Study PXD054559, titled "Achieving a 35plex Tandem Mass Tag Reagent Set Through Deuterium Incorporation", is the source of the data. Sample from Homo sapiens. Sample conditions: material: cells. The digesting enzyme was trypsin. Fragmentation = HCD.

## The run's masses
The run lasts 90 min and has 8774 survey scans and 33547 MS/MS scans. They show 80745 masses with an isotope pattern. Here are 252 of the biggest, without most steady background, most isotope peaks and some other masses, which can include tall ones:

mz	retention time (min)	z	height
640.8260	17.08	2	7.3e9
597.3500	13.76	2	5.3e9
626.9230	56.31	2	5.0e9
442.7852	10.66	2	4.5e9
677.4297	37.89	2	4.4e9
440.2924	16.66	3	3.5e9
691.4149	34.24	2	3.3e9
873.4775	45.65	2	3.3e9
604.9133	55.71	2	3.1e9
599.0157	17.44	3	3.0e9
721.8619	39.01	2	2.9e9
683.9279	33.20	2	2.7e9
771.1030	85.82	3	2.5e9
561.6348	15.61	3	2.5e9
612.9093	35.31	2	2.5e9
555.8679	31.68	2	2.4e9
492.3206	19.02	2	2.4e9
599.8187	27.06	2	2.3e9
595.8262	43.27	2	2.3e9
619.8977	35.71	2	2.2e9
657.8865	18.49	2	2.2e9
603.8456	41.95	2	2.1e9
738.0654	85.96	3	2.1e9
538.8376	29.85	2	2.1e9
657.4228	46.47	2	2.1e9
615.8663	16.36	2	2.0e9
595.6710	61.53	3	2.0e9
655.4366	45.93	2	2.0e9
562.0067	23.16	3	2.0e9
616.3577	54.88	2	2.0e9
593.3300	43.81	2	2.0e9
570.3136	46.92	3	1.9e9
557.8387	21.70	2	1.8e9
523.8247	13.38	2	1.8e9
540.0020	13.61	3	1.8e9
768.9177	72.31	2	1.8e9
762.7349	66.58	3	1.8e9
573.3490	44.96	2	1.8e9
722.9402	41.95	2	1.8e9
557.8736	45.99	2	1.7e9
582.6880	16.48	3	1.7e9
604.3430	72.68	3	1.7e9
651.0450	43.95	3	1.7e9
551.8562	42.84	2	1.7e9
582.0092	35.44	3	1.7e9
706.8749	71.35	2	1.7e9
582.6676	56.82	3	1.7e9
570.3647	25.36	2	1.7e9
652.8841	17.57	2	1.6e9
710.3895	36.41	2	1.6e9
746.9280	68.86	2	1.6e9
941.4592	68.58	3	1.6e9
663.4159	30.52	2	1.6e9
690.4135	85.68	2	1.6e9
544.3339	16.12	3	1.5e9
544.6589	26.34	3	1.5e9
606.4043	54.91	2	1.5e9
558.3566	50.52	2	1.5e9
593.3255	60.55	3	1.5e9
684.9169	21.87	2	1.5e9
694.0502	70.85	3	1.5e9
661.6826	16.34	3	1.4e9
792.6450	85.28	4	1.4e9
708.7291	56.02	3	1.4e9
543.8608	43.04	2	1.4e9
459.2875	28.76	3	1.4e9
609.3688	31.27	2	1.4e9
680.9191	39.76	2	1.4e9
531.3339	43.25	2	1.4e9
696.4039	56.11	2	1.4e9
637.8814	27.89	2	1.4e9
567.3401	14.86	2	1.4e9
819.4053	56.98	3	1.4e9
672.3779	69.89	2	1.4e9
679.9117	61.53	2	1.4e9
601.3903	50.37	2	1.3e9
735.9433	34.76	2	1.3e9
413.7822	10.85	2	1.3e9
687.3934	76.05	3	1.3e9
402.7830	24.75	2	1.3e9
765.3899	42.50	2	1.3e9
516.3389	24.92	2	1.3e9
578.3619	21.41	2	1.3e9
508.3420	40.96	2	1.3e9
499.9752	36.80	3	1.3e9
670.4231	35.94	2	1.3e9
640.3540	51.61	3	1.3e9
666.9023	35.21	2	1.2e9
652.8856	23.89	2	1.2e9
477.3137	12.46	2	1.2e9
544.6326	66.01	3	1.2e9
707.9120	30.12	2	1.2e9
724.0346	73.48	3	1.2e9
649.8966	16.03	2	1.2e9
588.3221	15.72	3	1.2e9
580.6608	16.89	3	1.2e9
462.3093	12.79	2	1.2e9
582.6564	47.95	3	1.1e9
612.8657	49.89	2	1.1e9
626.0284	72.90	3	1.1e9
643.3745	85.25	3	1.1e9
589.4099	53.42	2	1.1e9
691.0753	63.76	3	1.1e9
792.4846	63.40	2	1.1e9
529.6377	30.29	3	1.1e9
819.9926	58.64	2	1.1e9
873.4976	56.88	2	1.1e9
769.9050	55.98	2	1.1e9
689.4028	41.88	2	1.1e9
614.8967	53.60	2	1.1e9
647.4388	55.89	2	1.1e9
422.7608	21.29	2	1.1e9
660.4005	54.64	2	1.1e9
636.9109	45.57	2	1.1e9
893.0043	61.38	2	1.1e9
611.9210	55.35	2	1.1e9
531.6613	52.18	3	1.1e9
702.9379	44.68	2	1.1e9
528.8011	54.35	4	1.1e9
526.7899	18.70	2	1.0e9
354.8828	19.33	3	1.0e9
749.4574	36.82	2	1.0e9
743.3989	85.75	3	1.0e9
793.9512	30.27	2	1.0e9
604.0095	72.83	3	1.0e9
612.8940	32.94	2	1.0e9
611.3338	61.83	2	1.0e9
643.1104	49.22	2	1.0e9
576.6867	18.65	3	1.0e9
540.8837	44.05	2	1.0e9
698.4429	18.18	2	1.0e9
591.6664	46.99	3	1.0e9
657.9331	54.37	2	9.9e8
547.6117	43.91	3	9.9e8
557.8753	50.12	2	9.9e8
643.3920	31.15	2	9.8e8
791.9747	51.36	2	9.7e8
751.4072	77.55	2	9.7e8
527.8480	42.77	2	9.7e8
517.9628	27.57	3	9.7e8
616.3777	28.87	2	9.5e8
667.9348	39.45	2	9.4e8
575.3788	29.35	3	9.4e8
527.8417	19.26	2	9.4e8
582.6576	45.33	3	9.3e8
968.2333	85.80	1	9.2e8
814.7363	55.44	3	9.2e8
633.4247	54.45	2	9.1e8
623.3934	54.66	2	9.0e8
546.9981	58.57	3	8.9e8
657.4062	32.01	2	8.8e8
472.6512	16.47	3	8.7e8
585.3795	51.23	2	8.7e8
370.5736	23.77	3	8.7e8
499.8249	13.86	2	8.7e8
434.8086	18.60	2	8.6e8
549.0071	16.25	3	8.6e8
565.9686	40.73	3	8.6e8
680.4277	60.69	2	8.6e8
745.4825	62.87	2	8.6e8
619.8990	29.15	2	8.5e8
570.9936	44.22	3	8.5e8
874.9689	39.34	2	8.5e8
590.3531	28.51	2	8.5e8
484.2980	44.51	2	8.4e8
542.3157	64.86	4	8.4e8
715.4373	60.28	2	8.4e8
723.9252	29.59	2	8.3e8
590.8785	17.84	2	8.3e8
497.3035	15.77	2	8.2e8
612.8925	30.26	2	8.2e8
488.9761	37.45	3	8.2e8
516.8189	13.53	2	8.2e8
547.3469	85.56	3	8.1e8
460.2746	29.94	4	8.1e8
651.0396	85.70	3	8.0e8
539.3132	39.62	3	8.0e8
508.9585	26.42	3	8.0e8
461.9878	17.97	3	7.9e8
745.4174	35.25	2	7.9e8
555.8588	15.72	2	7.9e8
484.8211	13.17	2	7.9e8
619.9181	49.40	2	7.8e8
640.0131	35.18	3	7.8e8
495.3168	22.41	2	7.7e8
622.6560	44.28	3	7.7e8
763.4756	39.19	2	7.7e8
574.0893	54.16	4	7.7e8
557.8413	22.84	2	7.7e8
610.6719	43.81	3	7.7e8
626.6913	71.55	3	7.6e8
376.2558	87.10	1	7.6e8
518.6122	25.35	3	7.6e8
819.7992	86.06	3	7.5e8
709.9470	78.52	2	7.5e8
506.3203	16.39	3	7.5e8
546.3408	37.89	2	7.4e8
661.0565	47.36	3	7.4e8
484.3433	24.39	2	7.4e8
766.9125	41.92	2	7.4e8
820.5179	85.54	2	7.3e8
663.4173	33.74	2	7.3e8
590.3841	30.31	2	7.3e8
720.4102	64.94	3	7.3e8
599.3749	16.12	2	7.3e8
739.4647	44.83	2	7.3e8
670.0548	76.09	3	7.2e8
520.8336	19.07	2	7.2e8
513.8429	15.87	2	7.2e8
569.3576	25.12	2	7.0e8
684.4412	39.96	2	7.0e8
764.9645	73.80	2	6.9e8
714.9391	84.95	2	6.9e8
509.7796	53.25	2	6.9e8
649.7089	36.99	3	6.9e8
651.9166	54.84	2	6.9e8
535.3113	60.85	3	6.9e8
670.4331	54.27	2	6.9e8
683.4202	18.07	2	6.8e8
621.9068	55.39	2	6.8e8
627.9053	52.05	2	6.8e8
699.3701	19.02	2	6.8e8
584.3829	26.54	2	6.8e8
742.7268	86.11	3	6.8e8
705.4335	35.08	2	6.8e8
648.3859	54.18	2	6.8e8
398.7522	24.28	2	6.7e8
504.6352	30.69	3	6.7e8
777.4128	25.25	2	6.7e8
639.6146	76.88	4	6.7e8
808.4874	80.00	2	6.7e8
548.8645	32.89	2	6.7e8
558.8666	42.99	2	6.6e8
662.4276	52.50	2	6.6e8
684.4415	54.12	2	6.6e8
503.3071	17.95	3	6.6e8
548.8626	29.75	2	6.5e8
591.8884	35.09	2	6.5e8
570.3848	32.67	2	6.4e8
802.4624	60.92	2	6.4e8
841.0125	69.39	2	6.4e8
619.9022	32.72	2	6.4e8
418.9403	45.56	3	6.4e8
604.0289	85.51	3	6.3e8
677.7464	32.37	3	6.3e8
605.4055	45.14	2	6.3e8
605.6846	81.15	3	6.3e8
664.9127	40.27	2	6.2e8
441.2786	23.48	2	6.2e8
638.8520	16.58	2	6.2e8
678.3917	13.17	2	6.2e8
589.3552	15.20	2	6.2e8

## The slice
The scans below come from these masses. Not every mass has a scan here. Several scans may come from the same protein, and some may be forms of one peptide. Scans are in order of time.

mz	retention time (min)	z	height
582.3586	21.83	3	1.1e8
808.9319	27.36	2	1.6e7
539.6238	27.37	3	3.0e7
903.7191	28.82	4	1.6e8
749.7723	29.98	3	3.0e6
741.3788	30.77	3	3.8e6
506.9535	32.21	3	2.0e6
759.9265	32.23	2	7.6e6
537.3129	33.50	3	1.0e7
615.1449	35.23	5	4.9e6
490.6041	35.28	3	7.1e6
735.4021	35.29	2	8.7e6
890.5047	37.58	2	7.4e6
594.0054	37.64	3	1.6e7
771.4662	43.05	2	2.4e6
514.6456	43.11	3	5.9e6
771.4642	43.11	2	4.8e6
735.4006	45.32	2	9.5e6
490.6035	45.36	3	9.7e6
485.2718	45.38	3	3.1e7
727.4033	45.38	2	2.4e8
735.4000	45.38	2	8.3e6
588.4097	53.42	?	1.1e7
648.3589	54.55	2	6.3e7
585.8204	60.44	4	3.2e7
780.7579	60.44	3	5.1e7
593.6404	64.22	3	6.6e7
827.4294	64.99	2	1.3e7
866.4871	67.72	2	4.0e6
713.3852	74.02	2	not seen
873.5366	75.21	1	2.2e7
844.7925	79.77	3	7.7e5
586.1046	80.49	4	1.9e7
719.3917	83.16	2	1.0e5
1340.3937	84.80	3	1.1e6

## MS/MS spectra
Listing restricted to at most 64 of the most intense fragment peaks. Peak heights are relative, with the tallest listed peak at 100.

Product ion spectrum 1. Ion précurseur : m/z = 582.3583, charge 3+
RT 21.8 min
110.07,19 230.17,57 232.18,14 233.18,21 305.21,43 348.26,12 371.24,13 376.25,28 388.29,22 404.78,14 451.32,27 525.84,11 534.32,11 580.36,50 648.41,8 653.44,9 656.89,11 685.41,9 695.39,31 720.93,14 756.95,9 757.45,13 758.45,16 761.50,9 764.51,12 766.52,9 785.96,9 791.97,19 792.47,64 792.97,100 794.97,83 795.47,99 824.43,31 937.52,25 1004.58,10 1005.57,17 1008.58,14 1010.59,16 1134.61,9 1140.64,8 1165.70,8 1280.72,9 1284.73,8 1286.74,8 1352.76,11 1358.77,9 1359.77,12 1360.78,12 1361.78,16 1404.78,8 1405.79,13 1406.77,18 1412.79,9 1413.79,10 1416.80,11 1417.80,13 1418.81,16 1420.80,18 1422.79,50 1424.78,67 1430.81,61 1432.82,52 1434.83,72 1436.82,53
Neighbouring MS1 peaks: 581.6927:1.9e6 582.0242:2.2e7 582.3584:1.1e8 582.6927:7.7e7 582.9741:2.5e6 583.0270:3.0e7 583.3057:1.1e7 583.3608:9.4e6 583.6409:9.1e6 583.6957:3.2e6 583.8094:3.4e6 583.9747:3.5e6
Possible sequences:
- (tmtpro)-AK(tmtpro)IEDEK(tmtpro) (confidence 0.99)
Source protein: Nucleosome assembly protein 1-like 1 (NAP1L1, P55209)
Explained peaks: y1 (451.32); y2 (580.36); y3 (695.39); y4 (824.43); y5 (937.52); y6++ (685.41); b1 (376.25); b2++ (404.78); b4++ (525.84); b5 (1165.70); a1 (348.26); intact tag (305.21)

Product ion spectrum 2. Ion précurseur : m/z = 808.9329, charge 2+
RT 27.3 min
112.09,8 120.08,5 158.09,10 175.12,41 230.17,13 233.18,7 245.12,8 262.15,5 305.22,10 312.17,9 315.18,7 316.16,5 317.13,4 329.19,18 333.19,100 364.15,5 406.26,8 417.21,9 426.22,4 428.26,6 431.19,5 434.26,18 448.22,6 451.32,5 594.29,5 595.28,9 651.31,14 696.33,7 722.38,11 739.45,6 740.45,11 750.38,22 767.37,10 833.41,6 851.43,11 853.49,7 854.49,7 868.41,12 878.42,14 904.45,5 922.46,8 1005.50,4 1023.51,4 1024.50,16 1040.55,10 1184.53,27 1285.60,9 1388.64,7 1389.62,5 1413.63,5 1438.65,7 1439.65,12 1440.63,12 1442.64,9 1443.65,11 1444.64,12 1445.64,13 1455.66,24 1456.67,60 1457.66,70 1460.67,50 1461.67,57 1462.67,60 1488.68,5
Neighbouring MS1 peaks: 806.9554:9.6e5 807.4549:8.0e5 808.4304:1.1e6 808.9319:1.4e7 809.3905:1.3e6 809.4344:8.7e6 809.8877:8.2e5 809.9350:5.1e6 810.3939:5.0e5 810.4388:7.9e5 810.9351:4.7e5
Possible sequences:
- (tmtpro)-GSEGENPLTVPGR (confidence 0.90)
Source protein: Rab11 family-interacting protein 1 (RAB11FIP1, Q6WKZ4)
Explained peaks: y1 (175.12); y3 (329.19); y4 (428.26); y7 (739.45); y8 (853.49); b6 (878.42); y1-NH3 (158.09); y3-NH3 (312.17); imm. R-NH3 (112.09); intact tag (305.22); y8 isotope (854.49)

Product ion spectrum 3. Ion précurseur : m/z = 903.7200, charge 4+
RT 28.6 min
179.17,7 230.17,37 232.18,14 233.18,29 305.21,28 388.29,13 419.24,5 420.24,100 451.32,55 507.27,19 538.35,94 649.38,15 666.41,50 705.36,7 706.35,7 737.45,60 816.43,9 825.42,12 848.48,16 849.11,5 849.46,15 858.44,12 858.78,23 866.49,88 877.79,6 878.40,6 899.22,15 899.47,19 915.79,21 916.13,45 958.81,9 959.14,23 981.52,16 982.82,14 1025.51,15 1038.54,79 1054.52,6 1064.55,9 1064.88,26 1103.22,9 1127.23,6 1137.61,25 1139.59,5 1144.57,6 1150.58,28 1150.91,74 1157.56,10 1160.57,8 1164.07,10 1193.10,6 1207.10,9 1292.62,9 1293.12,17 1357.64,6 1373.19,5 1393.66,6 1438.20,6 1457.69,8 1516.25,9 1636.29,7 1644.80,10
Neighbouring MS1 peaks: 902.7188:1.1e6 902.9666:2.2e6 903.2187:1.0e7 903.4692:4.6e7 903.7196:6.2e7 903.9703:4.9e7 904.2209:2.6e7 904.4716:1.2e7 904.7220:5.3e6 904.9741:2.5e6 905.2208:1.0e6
Possible sequences: no peptide assigned

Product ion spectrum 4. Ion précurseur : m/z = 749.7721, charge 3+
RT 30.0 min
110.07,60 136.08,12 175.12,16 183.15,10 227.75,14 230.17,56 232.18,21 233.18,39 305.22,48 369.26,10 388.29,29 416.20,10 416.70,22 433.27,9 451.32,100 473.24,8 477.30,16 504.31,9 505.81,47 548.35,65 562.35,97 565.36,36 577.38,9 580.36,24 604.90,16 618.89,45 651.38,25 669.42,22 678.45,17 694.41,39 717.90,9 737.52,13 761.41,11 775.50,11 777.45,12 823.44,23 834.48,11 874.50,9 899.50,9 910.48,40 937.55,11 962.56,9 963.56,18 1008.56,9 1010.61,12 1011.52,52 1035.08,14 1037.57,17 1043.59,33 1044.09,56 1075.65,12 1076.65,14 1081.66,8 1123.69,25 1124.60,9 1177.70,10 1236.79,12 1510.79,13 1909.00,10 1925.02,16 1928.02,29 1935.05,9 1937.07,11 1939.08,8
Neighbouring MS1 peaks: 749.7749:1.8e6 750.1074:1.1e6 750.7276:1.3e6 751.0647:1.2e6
Possible sequences:
- (tmtpro)-K(tmtpro)SEGLITSENEK(tmtpro) (confidence 0.99)
Source protein: Tyrosine-protein phosphatase non-receptor type 12 (PTPN12, Q05209)
Explained peaks: y1 (451.32); y2 (580.36); y3 (694.41); y4 (823.44); y5 (910.48); y6 (1011.52); y7 (1124.60); y11 (1510.79); b1 (737.52); b1++ (369.26); b3++ (477.30); b4 (1010.61); b4++ (505.81); b5 (1123.69); b5++ (562.35); b6 (1236.79); b6++ (618.89); b7++ (669.42); b9++ (777.45); b10++ (834.48); intact tag (305.22)

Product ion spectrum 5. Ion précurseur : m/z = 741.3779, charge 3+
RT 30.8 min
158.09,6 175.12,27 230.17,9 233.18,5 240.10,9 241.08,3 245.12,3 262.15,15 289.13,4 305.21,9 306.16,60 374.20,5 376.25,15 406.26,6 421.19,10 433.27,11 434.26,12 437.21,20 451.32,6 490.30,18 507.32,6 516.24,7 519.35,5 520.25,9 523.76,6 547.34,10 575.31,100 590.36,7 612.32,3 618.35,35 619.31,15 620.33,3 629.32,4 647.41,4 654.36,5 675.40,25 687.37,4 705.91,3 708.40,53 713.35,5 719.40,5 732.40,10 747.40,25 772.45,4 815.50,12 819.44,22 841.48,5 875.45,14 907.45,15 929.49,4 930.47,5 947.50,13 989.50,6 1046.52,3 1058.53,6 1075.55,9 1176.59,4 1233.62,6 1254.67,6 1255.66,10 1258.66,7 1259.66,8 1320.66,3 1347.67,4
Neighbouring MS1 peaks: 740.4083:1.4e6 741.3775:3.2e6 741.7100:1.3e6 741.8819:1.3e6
Possible sequences:
- (tmtpro)-AGGQEQNGTQQSIVVDMR (confidence 0.99)
Source protein: DNA repair endonuclease XPF (ERCC4, Q92889)
Explained peaks: y1 (175.12); y2 (306.16); y3 (421.19); y4 (520.25); y5 (619.31); y6 (732.40); y7 (819.44); y8 (947.50); y9 (1075.55); y10 (1176.59); y11 (1233.62); y12 (1347.67); b1 (376.25); b2 (433.27); b3 (490.30); b4 (618.35); b5 (747.40); b6 (875.45); b7 (989.50); b8 (1046.52); y1-NH3 (158.09); y2-NH3 (289.13); y8-H2O (929.49); y8-NH3 (930.47); y9-NH3 (1058.53); a4 (590.36); a5 (719.40); intact tag (305.21)

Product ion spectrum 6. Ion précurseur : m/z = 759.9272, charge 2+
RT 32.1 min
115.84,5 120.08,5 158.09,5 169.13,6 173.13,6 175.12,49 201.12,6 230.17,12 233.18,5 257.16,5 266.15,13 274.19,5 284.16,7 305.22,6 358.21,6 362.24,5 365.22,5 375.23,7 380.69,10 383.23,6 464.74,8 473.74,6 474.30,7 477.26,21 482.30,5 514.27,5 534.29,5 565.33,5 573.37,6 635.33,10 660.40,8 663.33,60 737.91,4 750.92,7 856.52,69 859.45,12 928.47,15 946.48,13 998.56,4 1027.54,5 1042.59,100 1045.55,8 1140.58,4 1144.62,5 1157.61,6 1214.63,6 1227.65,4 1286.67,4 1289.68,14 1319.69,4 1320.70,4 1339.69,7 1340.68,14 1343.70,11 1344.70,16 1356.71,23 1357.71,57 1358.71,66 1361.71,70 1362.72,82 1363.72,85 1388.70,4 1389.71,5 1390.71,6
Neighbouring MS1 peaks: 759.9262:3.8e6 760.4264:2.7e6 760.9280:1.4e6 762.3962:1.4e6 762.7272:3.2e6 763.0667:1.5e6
Possible sequences:
- (tmtpro)-GDGEPVSVVTVR (confidence 0.99)
Source protein: FH1/FH2 domain-containing protein 1 (FHOD1, Q9Y613)
Explained peaks: y1 (175.12); y2 (274.19); y3 (375.23); y4 (474.30); y5 (573.37); y6 (660.40); y8 (856.52); y10 (1042.59); y11 (1157.61); b1 (362.24); b2 (477.26); b3 (534.29); b4 (663.33); b6 (859.45); b7 (946.48); b8 (1045.55); b9 (1144.62); y1-NH3 (158.09); y2-NH3 (257.16); y3-NH3 (358.21); y11-NH3 (1140.58); b7-H2O (928.47); b8-H2O (1027.54); b10-H2O (1227.65); a4 (635.33); prec-H2O++ (750.92); VT-CO internal (173.13); VT internal (201.12); PVS-H2O internal (266.15); PVS internal (284.16); PVSV internal (383.23); PVSVV internal (482.30); intact tag (305.22)

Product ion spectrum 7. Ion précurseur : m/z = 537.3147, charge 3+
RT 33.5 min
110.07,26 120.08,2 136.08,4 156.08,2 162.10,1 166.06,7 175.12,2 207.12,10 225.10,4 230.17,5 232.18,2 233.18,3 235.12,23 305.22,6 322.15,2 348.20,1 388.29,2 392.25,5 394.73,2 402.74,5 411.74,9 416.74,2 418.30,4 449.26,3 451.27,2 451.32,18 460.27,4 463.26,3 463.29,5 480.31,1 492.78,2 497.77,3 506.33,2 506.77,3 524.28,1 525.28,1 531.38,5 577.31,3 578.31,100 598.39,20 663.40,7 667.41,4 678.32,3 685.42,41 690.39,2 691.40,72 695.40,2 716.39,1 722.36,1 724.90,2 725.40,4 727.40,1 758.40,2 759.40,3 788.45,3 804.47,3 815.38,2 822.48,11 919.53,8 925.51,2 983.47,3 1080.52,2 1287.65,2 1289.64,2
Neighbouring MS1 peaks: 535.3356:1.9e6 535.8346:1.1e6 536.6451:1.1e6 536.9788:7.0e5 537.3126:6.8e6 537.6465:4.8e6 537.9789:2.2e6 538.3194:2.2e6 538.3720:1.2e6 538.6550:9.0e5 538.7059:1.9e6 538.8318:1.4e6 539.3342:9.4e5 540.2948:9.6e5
Possible sequences:
- (tmtpro)-SADLPHSFK(tmtpro) (confidence 0.90)
Source protein: FYVE, RhoGEF and PH domain-containing protein 4 (FGD4, Q96M96)
Explained peaks: y1 (451.32); y2 (598.39); y3 (685.42); y4 (822.48); y4++ (411.74); y5 (919.53); y5++ (460.27); b1 (392.25); b3 (578.31); b4 (691.40); b5 (788.45); b6 (925.51); b6++ (463.26); b7++ (506.77); y3-H2O (667.41); y4-H2O (804.47); y4-H2O++ (402.74); y5-H2O++ (451.27); b7-H2O++ (497.77); a4 (663.40); PH-CO internal (207.12); HS internal (225.10); PH internal (235.12); PHS internal (322.15); LPH internal (348.20); imm. H (110.07); imm. F (120.08); intact tag (305.22)

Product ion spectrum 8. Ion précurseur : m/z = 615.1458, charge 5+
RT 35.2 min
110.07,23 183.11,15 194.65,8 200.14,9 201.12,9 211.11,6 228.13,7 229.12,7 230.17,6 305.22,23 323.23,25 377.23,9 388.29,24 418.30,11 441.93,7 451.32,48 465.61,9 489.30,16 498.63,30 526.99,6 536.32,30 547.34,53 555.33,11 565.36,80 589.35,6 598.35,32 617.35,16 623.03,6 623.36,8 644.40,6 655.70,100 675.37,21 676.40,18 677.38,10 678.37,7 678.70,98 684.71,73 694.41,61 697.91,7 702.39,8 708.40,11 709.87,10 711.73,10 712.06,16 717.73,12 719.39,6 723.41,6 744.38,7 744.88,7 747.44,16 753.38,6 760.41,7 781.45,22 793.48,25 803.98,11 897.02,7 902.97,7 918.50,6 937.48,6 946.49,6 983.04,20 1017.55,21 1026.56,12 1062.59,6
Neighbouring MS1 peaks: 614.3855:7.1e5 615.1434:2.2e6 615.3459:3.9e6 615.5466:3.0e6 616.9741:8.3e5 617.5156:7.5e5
Possible sequences: none found

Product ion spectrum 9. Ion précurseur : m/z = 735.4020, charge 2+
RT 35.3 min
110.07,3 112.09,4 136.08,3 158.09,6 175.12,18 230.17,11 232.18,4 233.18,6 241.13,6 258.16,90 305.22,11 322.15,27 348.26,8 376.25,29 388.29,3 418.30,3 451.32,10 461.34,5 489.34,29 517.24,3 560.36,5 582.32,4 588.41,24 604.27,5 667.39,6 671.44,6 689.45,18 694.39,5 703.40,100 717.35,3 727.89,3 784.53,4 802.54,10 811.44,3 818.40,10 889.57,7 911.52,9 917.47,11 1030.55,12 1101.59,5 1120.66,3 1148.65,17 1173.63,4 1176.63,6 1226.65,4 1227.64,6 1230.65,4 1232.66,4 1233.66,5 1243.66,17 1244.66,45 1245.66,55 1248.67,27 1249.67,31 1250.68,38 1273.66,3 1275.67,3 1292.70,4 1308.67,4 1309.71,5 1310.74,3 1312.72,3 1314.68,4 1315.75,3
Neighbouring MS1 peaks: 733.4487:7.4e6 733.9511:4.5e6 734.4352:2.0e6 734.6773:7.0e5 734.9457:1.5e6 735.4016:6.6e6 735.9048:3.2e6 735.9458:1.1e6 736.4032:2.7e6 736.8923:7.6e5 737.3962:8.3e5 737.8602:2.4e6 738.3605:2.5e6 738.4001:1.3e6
Possible sequences:
- (tmtpro)-ALVTLSSGDM(ox)R (confidence 0.99)
Source protein: Replication factor C subunit 5 (RFC5, P40937)
Explained peaks: y1 (175.12); y2 (322.15); b1 (376.25); b2 (489.34); b3 (588.41); b4 (689.45); b5 (802.54); b6 (889.57); b9 (1148.65); y1-NH3 (158.09); y2-CH4SO (258.16); y5-CH4SO (517.24); y6-CH4SO (604.27); y8-CH4SO (818.40); y9-CH4SO (917.47); y10-CH4SO (1030.55); b4-H2O (671.44); b5-H2O (784.53); a1 (348.26); a2 (461.34); a9 (1120.66); prec-CH4SO++ (703.40); imm. R-NH3 (112.09); intact tag (305.22)

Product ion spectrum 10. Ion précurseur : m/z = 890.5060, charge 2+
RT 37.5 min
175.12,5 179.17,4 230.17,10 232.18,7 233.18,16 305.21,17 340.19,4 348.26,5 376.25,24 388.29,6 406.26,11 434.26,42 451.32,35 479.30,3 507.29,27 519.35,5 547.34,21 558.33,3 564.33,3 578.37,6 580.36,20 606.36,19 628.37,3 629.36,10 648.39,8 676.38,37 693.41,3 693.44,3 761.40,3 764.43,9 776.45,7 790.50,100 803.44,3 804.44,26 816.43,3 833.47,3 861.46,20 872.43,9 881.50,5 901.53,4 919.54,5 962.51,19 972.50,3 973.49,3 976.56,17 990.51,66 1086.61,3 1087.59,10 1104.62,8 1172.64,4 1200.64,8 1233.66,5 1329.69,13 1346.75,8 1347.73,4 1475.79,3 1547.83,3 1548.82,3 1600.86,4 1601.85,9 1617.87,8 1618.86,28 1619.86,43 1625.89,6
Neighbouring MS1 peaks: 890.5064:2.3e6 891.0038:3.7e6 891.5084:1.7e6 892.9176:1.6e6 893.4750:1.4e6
Possible sequences:
- (tmtpro)-ELEQGEPLEK(tmtpro) (confidence 0.99)
Source protein: Fermitin family homolog 1 (FERMT1, Q9BQL6)
Explained peaks: y1 (451.32); y2 (580.36); y3 (693.44); y4 (790.50); y5 (919.54); y6 (976.56); y7 (1104.62); y8 (1233.66); y9 (1346.75); b1 (434.26); b2 (547.34); b3 (676.38); b4 (804.44); b5 (861.46); b6 (990.51); b8 (1200.64); b9 (1329.69); y5-H2O (901.53); y7-H2O (1086.61); b6-H2O (972.50); a1 (406.26); a2 (519.35); a3 (648.39); a4 (776.45); a5 (833.47); a6 (962.51); a8 (1172.64); prec-H2O++ (881.50); EPL internal (340.19); intact tag (305.21)

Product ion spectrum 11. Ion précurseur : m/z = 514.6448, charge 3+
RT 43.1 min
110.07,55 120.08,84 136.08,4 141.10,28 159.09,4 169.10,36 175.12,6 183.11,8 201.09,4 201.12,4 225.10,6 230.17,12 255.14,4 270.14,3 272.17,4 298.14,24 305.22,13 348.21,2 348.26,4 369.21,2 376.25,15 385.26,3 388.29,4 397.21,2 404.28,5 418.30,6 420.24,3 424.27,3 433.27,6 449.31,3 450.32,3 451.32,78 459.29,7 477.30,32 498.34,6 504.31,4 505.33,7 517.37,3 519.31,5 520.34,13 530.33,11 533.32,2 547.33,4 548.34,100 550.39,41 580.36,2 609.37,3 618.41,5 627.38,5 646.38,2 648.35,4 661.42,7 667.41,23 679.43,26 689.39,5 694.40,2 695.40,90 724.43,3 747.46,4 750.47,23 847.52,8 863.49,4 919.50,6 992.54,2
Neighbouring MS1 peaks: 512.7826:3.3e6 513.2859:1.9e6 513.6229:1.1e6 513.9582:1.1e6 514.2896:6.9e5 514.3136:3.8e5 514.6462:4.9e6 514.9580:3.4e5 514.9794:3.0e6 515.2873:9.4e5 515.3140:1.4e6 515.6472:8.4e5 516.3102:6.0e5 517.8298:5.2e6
Possible sequences:
- (tmtpro)-ATAFPAEVK(tmtpro) (confidence 0.99)
Source protein: Dedicator of cytokinesis protein 11 (DOCK11, Q5JSL3)
Explained peaks: y1 (451.32); y2 (550.39); y3 (679.43); y4 (750.47); y5 (847.52); y5++ (424.27); b1 (376.25); b2 (477.30); b3 (548.34); b4 (695.40); b6 (863.49); b7 (992.54); y3-H2O (661.42); b2-H2O (459.29); b3-H2O (530.33); a1 (348.26); a2 (449.31); a3 (520.34); a4 (667.41); PA-CO internal (141.10); PA internal (169.10); AE internal (201.09); PAE internal (298.14); PAEV internal (397.21); imm. F (120.08); intact tag (305.22)

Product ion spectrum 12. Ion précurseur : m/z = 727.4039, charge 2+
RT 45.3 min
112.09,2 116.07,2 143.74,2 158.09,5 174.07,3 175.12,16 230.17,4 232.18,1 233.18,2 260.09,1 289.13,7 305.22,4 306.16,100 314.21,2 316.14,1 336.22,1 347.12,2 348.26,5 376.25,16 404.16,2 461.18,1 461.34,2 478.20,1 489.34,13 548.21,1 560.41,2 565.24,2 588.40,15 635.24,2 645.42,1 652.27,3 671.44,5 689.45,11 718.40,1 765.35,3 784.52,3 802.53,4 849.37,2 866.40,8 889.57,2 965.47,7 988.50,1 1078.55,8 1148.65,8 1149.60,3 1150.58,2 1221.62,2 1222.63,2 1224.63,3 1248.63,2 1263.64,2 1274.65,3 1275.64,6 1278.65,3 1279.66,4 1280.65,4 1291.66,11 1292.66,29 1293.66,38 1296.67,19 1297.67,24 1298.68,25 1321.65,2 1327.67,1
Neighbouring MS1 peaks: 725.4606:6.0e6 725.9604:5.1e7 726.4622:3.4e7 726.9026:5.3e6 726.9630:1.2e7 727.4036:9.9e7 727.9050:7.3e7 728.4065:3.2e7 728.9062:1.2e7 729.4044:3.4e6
Against scan 9, this peptide measures about 16.00 Da lighter. Recurring here: that scan's b1, b2, b3, b4, b5, b6, b9 and y1. Moved by the same mass: that scan's y2 to 306.16.
Possible sequences:
- (tmtpro)-ALVTLSSGDMR (confidence 0.99)
Source protein: Replication factor C subunit 5 (RFC5, P40937)
Explained peaks: y1 (175.12); y2 (306.16); y4 (478.20); y5 (565.24); y6 (652.27); y7 (765.35); y8 (866.40); y9 (965.47); y10 (1078.55); b1 (376.25); b2 (489.34); b3 (588.40); b4 (689.45); b5 (802.53); b6 (889.57); b9 (1148.65); y1-NH3 (158.09); y2-NH3 (289.13); y3-NH3 (404.16); y4-NH3 (461.18); y5-NH3 (548.21); y6-NH3 (635.24); y8-NH3 (849.37); b4-H2O (671.44); b5-H2O (784.52); a1 (348.26); a2 (461.34); a3 (560.41); prec-H2O++ (718.40); SGD internal (260.09); LVT internal (314.21); SSGD internal (347.12); imm. R-NH3 (112.09); intact tag (305.22)

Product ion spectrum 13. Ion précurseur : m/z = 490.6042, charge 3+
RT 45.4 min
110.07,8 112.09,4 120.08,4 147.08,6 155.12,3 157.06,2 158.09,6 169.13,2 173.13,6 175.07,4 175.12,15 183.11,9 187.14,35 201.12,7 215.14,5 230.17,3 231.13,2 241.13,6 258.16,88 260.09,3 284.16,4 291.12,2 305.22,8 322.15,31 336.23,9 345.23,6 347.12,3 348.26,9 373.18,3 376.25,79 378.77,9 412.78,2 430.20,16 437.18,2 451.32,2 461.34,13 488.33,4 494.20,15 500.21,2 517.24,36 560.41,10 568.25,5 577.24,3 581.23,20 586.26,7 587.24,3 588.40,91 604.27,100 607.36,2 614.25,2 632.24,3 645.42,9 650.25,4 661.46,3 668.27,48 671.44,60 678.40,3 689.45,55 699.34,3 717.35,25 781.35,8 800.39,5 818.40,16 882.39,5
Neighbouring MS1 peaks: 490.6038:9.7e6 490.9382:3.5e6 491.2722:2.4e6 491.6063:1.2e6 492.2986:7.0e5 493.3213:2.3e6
The same neutral mass as scan 9, in a different charge state, but 10 min later. Shared peaks include that scan's b1, b3, b4, y1 and y2.
Possible sequences:
- (tmtpro)-ALVTLSSGDM(ox)R (confidence 0.99)
Source protein: Replication factor C subunit 5 (RFC5, P40937)
Explained peaks: y1 (175.12); y2 (322.15); y3 (437.18); y4 (494.20); y5 (581.23); y5++ (291.12); y6 (668.27); y7 (781.35); y8 (882.39); b1 (376.25); b3 (588.40); b4 (689.45); y1-NH3 (158.09); y2-CH4SO (258.16); y3-CH4SO (373.18); y4-CH4SO (430.20); y5-CH4SO (517.24); y6-CH4SO (604.27); y6-H2O (650.25); y7-CH4SO (717.35); y8-CH4SO (818.40); b4-H2O (671.44); a1 (348.26); a2 (461.34); a3 (560.41); a4 (661.46); SS-CO internal (147.08); SS-H2O internal (157.06); VT-CO internal (173.13); SS internal (175.07); VT-H2O internal (183.11); TL-CO internal (187.14); VT internal (201.12); TL internal (215.14); SGD internal (260.09); SSGD internal (347.12); imm. R-NH3 (112.09); intact tag (305.22)

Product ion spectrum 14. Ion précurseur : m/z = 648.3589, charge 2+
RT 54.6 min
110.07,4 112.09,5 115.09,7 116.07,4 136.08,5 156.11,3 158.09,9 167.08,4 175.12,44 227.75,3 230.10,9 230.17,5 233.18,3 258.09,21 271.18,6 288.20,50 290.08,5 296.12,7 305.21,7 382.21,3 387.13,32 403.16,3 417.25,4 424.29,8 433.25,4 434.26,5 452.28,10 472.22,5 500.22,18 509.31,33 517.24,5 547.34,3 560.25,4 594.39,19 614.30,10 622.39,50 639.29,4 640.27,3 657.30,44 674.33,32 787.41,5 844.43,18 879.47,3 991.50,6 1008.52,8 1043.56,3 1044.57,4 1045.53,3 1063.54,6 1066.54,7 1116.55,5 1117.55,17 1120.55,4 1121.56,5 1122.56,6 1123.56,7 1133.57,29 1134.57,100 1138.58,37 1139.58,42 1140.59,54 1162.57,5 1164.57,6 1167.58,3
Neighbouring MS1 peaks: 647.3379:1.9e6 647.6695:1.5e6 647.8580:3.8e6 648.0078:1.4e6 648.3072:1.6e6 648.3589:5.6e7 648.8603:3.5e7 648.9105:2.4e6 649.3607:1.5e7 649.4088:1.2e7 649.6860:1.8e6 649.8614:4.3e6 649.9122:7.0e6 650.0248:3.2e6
Possible sequences:
- (tmtpro)-FGIPC(cam)ELR (confidence 0.99)
Source protein: Bifunctional phosphoribosylaminoimidazole carboxylase/phosphoribosylaminoimidazole succinocarboxamide synthetase (PAICS, P22234)
Explained peaks: y1 (175.12); y2 (288.20); y3 (417.25); y5 (674.33); y6 (787.41); y7 (844.43); b1 (452.28); b2 (509.31); b3 (622.39); b5 (879.47); b6 (1008.52); y1-NH3 (158.09); y2-NH3 (271.18); y4-NH3 (560.25); y5-NH3 (657.30); a1 (424.29); a3 (594.39); PC(cam)E internal (387.13); C(cam)EL internal (403.16); IPC(cam)E internal (500.22); imm. R-NH3 (112.09); intact tag (305.21)

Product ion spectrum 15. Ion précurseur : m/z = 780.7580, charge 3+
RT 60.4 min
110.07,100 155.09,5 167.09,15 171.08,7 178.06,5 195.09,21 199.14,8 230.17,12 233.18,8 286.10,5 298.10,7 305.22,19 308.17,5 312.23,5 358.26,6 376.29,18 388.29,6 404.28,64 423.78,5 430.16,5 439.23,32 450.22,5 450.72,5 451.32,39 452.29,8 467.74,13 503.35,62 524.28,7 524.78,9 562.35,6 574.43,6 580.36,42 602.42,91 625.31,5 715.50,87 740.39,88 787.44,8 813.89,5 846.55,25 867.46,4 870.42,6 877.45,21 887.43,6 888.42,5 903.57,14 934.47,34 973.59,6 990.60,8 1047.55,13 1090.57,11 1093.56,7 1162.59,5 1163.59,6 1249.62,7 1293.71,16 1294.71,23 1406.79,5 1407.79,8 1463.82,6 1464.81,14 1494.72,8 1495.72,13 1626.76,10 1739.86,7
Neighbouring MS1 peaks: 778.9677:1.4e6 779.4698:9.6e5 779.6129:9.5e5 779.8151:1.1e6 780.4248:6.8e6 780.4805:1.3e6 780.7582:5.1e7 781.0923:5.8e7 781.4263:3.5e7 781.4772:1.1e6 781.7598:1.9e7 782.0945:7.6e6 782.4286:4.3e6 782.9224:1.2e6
Possible sequences:
- (tmtpro)-VVVLMGSTSDLGHC(cam)EK(tmtpro) (confidence 0.99)
Source protein: Bifunctional phosphoribosylaminoimidazole carboxylase/phosphoribosylaminoimidazole succinocarboxamide synthetase (PAICS, P22234)
Explained peaks: y1 (451.32); y2 (580.36); y3 (740.39); y4 (877.45); y4++ (439.23); y5 (934.47); y5++ (467.74); y6 (1047.55); y6++ (524.28); y7 (1162.59); y8 (1249.62); y8++ (625.31); y11 (1494.72); b1 (404.28); b2 (503.35); b3 (602.42); b4 (715.50); b5 (846.55); b6 (903.57); b7 (990.60); b10 (1293.71); b11 (1406.79); b12 (1463.82); y2-H2O (562.35); a1 (376.29); a3 (574.43); GH-CO internal (167.09); GH internal (195.09); VV internal (199.14); HC(cam) internal (298.10); LGH internal (308.17); VVL internal (312.23); imm. H (110.07); intact tag (305.22); y6++ isotope (524.78); y7 isotope (1163.59); b10 isotope (1294.71); b11 isotope (1407.79); y11 isotope (1495.72)

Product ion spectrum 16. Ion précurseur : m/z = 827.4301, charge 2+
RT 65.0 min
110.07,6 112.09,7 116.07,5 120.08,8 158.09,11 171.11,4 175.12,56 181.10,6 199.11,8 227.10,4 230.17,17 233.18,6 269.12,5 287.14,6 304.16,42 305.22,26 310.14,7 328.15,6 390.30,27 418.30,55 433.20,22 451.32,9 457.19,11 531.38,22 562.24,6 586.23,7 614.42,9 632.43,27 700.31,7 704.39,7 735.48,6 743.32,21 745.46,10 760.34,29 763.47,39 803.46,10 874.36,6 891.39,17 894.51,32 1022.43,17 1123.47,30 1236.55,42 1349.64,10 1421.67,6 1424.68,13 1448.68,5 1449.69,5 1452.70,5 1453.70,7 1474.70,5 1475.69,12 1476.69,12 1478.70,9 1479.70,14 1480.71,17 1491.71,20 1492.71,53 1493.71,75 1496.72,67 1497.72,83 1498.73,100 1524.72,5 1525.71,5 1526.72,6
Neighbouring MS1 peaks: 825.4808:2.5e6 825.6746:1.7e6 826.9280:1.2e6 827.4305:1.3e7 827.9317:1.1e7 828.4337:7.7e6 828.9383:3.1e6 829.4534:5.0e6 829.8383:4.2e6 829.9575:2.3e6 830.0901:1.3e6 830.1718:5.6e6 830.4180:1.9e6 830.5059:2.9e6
Possible sequences:
- (tmtpro)-LLTMMPTEEER (confidence 0.99)
Source protein: FH1/FH2 domain-containing protein 1 (FHOD1, Q9Y613)
Explained peaks: y1 (175.12); y2 (304.16); y3 (433.20); y4 (562.24); y6 (760.34); y7 (891.39); y8 (1022.43); y9 (1123.47); y10 (1236.55); b1 (418.30); b2 (531.38); b3 (632.43); b4 (763.47); b5 (894.51); y1-NH3 (158.09); y2-NH3 (287.14); y6-NH3 (743.32); y7-NH3 (874.36); b3-H2O (614.42); b4-H2O (745.46); a1 (390.30); a4 (735.48); PT-CO internal (171.11); PT-H2O internal (181.10); PT internal (199.11); PTE-H2O internal (310.14); PTE internal (328.15); PTEE internal (457.19); PTEEE internal (586.23); imm. R-NH3 (112.09); intact tag (305.22)

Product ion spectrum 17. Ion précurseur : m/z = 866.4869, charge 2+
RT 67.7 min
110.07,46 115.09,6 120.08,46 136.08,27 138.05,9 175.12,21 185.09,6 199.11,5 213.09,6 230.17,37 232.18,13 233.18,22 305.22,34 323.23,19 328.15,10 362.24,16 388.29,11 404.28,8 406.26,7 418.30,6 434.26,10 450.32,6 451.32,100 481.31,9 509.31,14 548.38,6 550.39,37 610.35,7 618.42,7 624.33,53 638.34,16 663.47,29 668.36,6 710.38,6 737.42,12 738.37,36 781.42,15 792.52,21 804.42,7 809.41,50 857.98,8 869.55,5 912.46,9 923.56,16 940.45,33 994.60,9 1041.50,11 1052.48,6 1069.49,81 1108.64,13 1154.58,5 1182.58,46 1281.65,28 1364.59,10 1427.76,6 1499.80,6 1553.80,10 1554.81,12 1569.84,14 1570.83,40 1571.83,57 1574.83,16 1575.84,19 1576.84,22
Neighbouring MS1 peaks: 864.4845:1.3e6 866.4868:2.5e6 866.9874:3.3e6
Possible sequences:
- (tmtpro)-GFDNAMELVK(tmtpro) (confidence 0.99)
Source protein: FYVE, RhoGEF and PH domain-containing protein 4 (FGD4, Q96M96)
Explained peaks: y1 (451.32); y2 (550.39); y3 (663.47); y4 (792.52); y5 (923.56); y6 (994.60); y7 (1108.64); b1 (362.24); b2 (509.31); b3 (624.33); b4 (738.37); b5 (809.41); b6 (940.45); b7 (1069.49); b8 (1182.58); b9 (1281.65); b7-NH3 (1052.48); a2 (481.31); a4 (710.38); a5 (781.42); a6 (912.46); a7 (1041.50); a8 (1154.58); prec-NH3++ (857.98); imm. F (120.08); intact tag (305.22)

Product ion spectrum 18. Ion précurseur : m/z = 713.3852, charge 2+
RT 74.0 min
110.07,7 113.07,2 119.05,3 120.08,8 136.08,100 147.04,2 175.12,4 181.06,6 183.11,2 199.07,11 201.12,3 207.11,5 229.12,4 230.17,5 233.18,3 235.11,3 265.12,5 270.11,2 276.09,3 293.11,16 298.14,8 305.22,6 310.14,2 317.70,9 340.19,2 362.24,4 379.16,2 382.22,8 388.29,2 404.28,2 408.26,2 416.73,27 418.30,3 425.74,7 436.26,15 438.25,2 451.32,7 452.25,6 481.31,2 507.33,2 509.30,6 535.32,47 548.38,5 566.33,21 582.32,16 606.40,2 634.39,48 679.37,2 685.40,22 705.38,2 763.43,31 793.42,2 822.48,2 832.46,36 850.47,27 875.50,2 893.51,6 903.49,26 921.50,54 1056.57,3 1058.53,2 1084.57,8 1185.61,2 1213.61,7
Possible sequences: no peptide assigned

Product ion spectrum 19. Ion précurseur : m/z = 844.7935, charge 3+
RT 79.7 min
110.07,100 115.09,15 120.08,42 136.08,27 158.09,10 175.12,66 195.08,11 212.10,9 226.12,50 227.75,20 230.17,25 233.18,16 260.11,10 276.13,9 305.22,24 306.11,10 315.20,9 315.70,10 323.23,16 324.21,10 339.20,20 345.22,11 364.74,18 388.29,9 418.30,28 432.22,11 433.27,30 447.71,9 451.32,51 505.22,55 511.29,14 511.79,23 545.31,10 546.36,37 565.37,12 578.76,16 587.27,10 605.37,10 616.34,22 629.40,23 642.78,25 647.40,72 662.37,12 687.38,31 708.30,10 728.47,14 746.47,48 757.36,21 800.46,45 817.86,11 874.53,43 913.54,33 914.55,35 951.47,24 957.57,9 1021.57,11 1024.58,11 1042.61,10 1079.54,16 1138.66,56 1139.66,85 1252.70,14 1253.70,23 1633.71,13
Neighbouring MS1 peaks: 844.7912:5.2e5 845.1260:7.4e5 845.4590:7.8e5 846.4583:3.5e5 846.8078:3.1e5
Possible sequences:
- (tmtpro)-QLTVQM(ox)MQNPQILAALQER (confidence 0.98)
Source protein: Nucleosome assembly protein 1-like 1 (NAP1L1, P55209)
Explained peaks: y1 (175.12); y3 (432.22); y4 (545.31); y5 (616.34); y6 (687.38); y7 (800.46); y8 (913.54); y10 (1138.66); y11 (1252.70); b1 (433.27); b2 (546.36); b3 (647.40); b4 (746.47); b5 (874.53); b6 (1021.57); y1-NH3 (158.09); y9-NH3 (1024.58); b3-H2O (629.40); b4-H2O (728.47); b6-CH4SO (957.57); PQI internal (339.20); intact tag (305.22); y8 isotope (914.55)

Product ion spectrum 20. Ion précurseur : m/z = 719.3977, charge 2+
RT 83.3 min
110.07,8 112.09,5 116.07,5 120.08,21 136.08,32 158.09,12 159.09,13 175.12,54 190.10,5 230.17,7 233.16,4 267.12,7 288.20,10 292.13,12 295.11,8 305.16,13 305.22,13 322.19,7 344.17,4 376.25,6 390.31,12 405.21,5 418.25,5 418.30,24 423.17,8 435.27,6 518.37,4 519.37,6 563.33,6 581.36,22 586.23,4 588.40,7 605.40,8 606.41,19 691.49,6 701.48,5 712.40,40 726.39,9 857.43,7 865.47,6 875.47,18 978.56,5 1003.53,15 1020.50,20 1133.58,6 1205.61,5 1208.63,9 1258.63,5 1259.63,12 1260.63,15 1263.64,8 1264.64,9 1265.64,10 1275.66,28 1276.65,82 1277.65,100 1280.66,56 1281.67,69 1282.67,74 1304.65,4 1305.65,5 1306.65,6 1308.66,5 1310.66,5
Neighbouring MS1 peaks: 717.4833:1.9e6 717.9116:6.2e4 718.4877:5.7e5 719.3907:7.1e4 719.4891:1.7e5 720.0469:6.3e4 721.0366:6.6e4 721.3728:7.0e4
Possible sequences:
- (tmtpro)-LYMYQLFR (confidence 0.99)
Source protein: Glycogen synthase kinase-3 beta (GSK3B, P49841)
Explained peaks: y1 (175.12); y2 (322.19); y3 (435.27); y4 (563.33); y5 (726.39); y6 (857.43); y7 (1020.50); b1 (418.30); b2 (581.36); b3 (712.40); b4 (875.47); b5 (1003.53); y1-NH3 (158.09); y2-NH3 (305.16); y3-NH3 (418.25); a1 (390.31); YQL internal (405.21); MYQ internal (423.17); YMYQ internal (586.23); imm. R-NH3 (112.09); imm. F (120.08); imm. Y (136.08); intact tag (305.22)

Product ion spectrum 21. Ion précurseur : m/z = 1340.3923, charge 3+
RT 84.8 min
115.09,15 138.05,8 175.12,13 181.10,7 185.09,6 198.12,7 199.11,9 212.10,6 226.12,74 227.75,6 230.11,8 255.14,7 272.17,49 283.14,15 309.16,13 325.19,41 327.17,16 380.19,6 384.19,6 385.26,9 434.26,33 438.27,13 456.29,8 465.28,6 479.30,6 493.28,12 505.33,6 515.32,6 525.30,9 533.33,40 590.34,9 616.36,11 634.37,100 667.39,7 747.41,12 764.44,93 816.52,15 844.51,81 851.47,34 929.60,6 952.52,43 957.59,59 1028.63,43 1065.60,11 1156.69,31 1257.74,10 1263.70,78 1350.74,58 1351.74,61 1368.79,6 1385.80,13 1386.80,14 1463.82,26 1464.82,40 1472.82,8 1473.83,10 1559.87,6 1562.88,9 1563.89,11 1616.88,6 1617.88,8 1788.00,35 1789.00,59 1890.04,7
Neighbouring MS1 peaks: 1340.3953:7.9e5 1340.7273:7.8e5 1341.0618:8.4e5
Possible sequences:
- (tmtpro)-EVTPILAQTQSSGPQTSTTPQVLSPTITSPPNALPR (confidence 0.99)
Source protein: Cell division cycle protein 27 homolog (CDC27, P30260)
Explained peaks: y1 (175.12); y2 (272.17); y3 (385.26); y4 (456.29); y6 (667.39); y7 (764.44); y8 (851.47); y9 (952.52); y10 (1065.60); y12 (1263.70); y13 (1350.74); y14 (1463.82); y15 (1562.88); y17 (1788.00); b1 (434.26); b2 (533.33); b3 (634.37); b5 (844.51); b6 (957.59); b7 (1028.63); b8 (1156.69); b9 (1257.74); b10 (1385.80); b11 (1472.82); b12 (1559.87); b13 (1616.88); y2-NH3 (255.14); y7-NH3 (747.41); b3-H2O (616.36); a2 (505.33); a5 (816.52); a6 (929.60); TP-H2O internal (181.10); SP internal (185.09); PQ-CO internal (198.12); TP internal (199.11); PN internal (212.10); PQ internal (226.12); QT internal (230.11); GPQ internal (283.14); PPN internal (309.16); PQV internal (325.19); PQT internal (327.17); PPNA internal (380.19); GPQT internal (384.19); PQVL internal (438.27); PPNAL internal (493.28); PQVLS internal (525.30); y13 isotope (1351.74); b10 isotope (1386.80); y14 isotope (1464.82); b11 isotope (1473.83); y15 isotope (1563.89); b13 isotope (1617.88); y17 isotope (1789.00)

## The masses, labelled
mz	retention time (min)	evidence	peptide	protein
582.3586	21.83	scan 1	(tmtpro)-AK(tmtpro)IEDEK(tmtpro)	NAP1L1
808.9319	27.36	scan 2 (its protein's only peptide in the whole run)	(tmtpro)-GSEGENPLTVPGR	RAB11FIP1 (rests on one peptide)
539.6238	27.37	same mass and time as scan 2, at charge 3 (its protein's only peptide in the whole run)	(tmtpro)-GSEGENPLTVPGR	RAB11FIP1 (rests on one peptide)
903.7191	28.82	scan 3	no label	-
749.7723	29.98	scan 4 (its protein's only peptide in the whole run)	(tmtpro)-K(tmtpro)SEGLITSENEK(tmtpro)	PTPN12 (rests on one peptide)
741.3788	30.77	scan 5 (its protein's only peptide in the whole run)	(tmtpro)-AGGQEQNGTQQSIVVDMR	ERCC4 (rests on one peptide)
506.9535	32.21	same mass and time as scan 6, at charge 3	(tmtpro)-GDGEPVSVVTVR	FHOD1
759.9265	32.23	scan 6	(tmtpro)-GDGEPVSVVTVR	FHOD1
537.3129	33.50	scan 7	(tmtpro)-SADLPHSFK(tmtpro)	FGD4
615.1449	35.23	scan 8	no label	-
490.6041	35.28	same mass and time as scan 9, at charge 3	(tmtpro)-ALVTLSSGDM(ox)R	RFC5
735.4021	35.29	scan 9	(tmtpro)-ALVTLSSGDM(ox)R	RFC5
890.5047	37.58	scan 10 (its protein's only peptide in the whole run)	(tmtpro)-ELEQGEPLEK(tmtpro)	FERMT1 (rests on one peptide)
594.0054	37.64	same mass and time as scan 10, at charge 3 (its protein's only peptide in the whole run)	(tmtpro)-ELEQGEPLEK(tmtpro)	FERMT1 (rests on one peptide)
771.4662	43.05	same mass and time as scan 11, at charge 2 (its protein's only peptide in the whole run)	(tmtpro)-ATAFPAEVK(tmtpro)	DOCK11 (rests on one peptide)
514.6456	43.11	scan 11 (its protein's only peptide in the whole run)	(tmtpro)-ATAFPAEVK(tmtpro)	DOCK11 (rests on one peptide)
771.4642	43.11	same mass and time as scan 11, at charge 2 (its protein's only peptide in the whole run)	(tmtpro)-ATAFPAEVK(tmtpro)	DOCK11 (rests on one peptide)
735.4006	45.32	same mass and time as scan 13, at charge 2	(tmtpro)-ALVTLSSGDM(ox)R	RFC5
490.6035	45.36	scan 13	(tmtpro)-ALVTLSSGDM(ox)R	RFC5
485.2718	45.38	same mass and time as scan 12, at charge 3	(tmtpro)-ALVTLSSGDMR	RFC5
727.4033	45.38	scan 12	(tmtpro)-ALVTLSSGDMR	RFC5
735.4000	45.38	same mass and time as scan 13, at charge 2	(tmtpro)-ALVTLSSGDM(ox)R	RFC5
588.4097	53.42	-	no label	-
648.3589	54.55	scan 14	(tmtpro)-FGIPC(cam)ELR	PAICS
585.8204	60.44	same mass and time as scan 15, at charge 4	(tmtpro)-VVVLMGSTSDLGHC(cam)EK(tmtpro)	PAICS
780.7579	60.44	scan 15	(tmtpro)-VVVLMGSTSDLGHC(cam)EK(tmtpro)	PAICS
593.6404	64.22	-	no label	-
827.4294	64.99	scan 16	(tmtpro)-LLTMMPTEEER	FHOD1
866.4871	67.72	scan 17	(tmtpro)-GFDNAMELVK(tmtpro)	FGD4
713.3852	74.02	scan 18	no label	-
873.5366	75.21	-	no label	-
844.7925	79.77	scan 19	(tmtpro)-QLTVQM(ox)MQNPQILAALQER	NAP1L1
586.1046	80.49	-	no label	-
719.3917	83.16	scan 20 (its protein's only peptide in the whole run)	(tmtpro)-LYMYQLFR	GSK3B (rests on one peptide)
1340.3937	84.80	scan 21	(tmtpro)-EVTPILAQTQSSGPQTSTTPQVLSPTITSPPNALPR	CDC27

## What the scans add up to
- Scans 1 and 19: 2 peptides of Nucleosome assembly protein 1-like 1 (NAP1L1, P55209). These scans cover residues 37-55 and 150-156 of its 391 residues.
- Scans 6 and 16: 2 peptides of FH1/FH2 domain-containing protein 1 (FHOD1, Q9Y613). These scans cover residues 8-19 and 736-746 of its 1164 residues.
- Scans 7 and 17: 2 peptides of FYVE, RhoGEF and PH domain-containing protein 4 (FGD4, Q96M96). These scans cover residues 305-314 and 702-710 of its 766 residues.
- Scans 14 and 15: 2 peptides of Bifunctional phosphoribosylaminoimidazole carboxylase/phosphoribosylaminoimidazole succinocarboxamide synthetase (PAICS, P22234). These scans cover residues 268-283 and 291-298 of its 425 residues.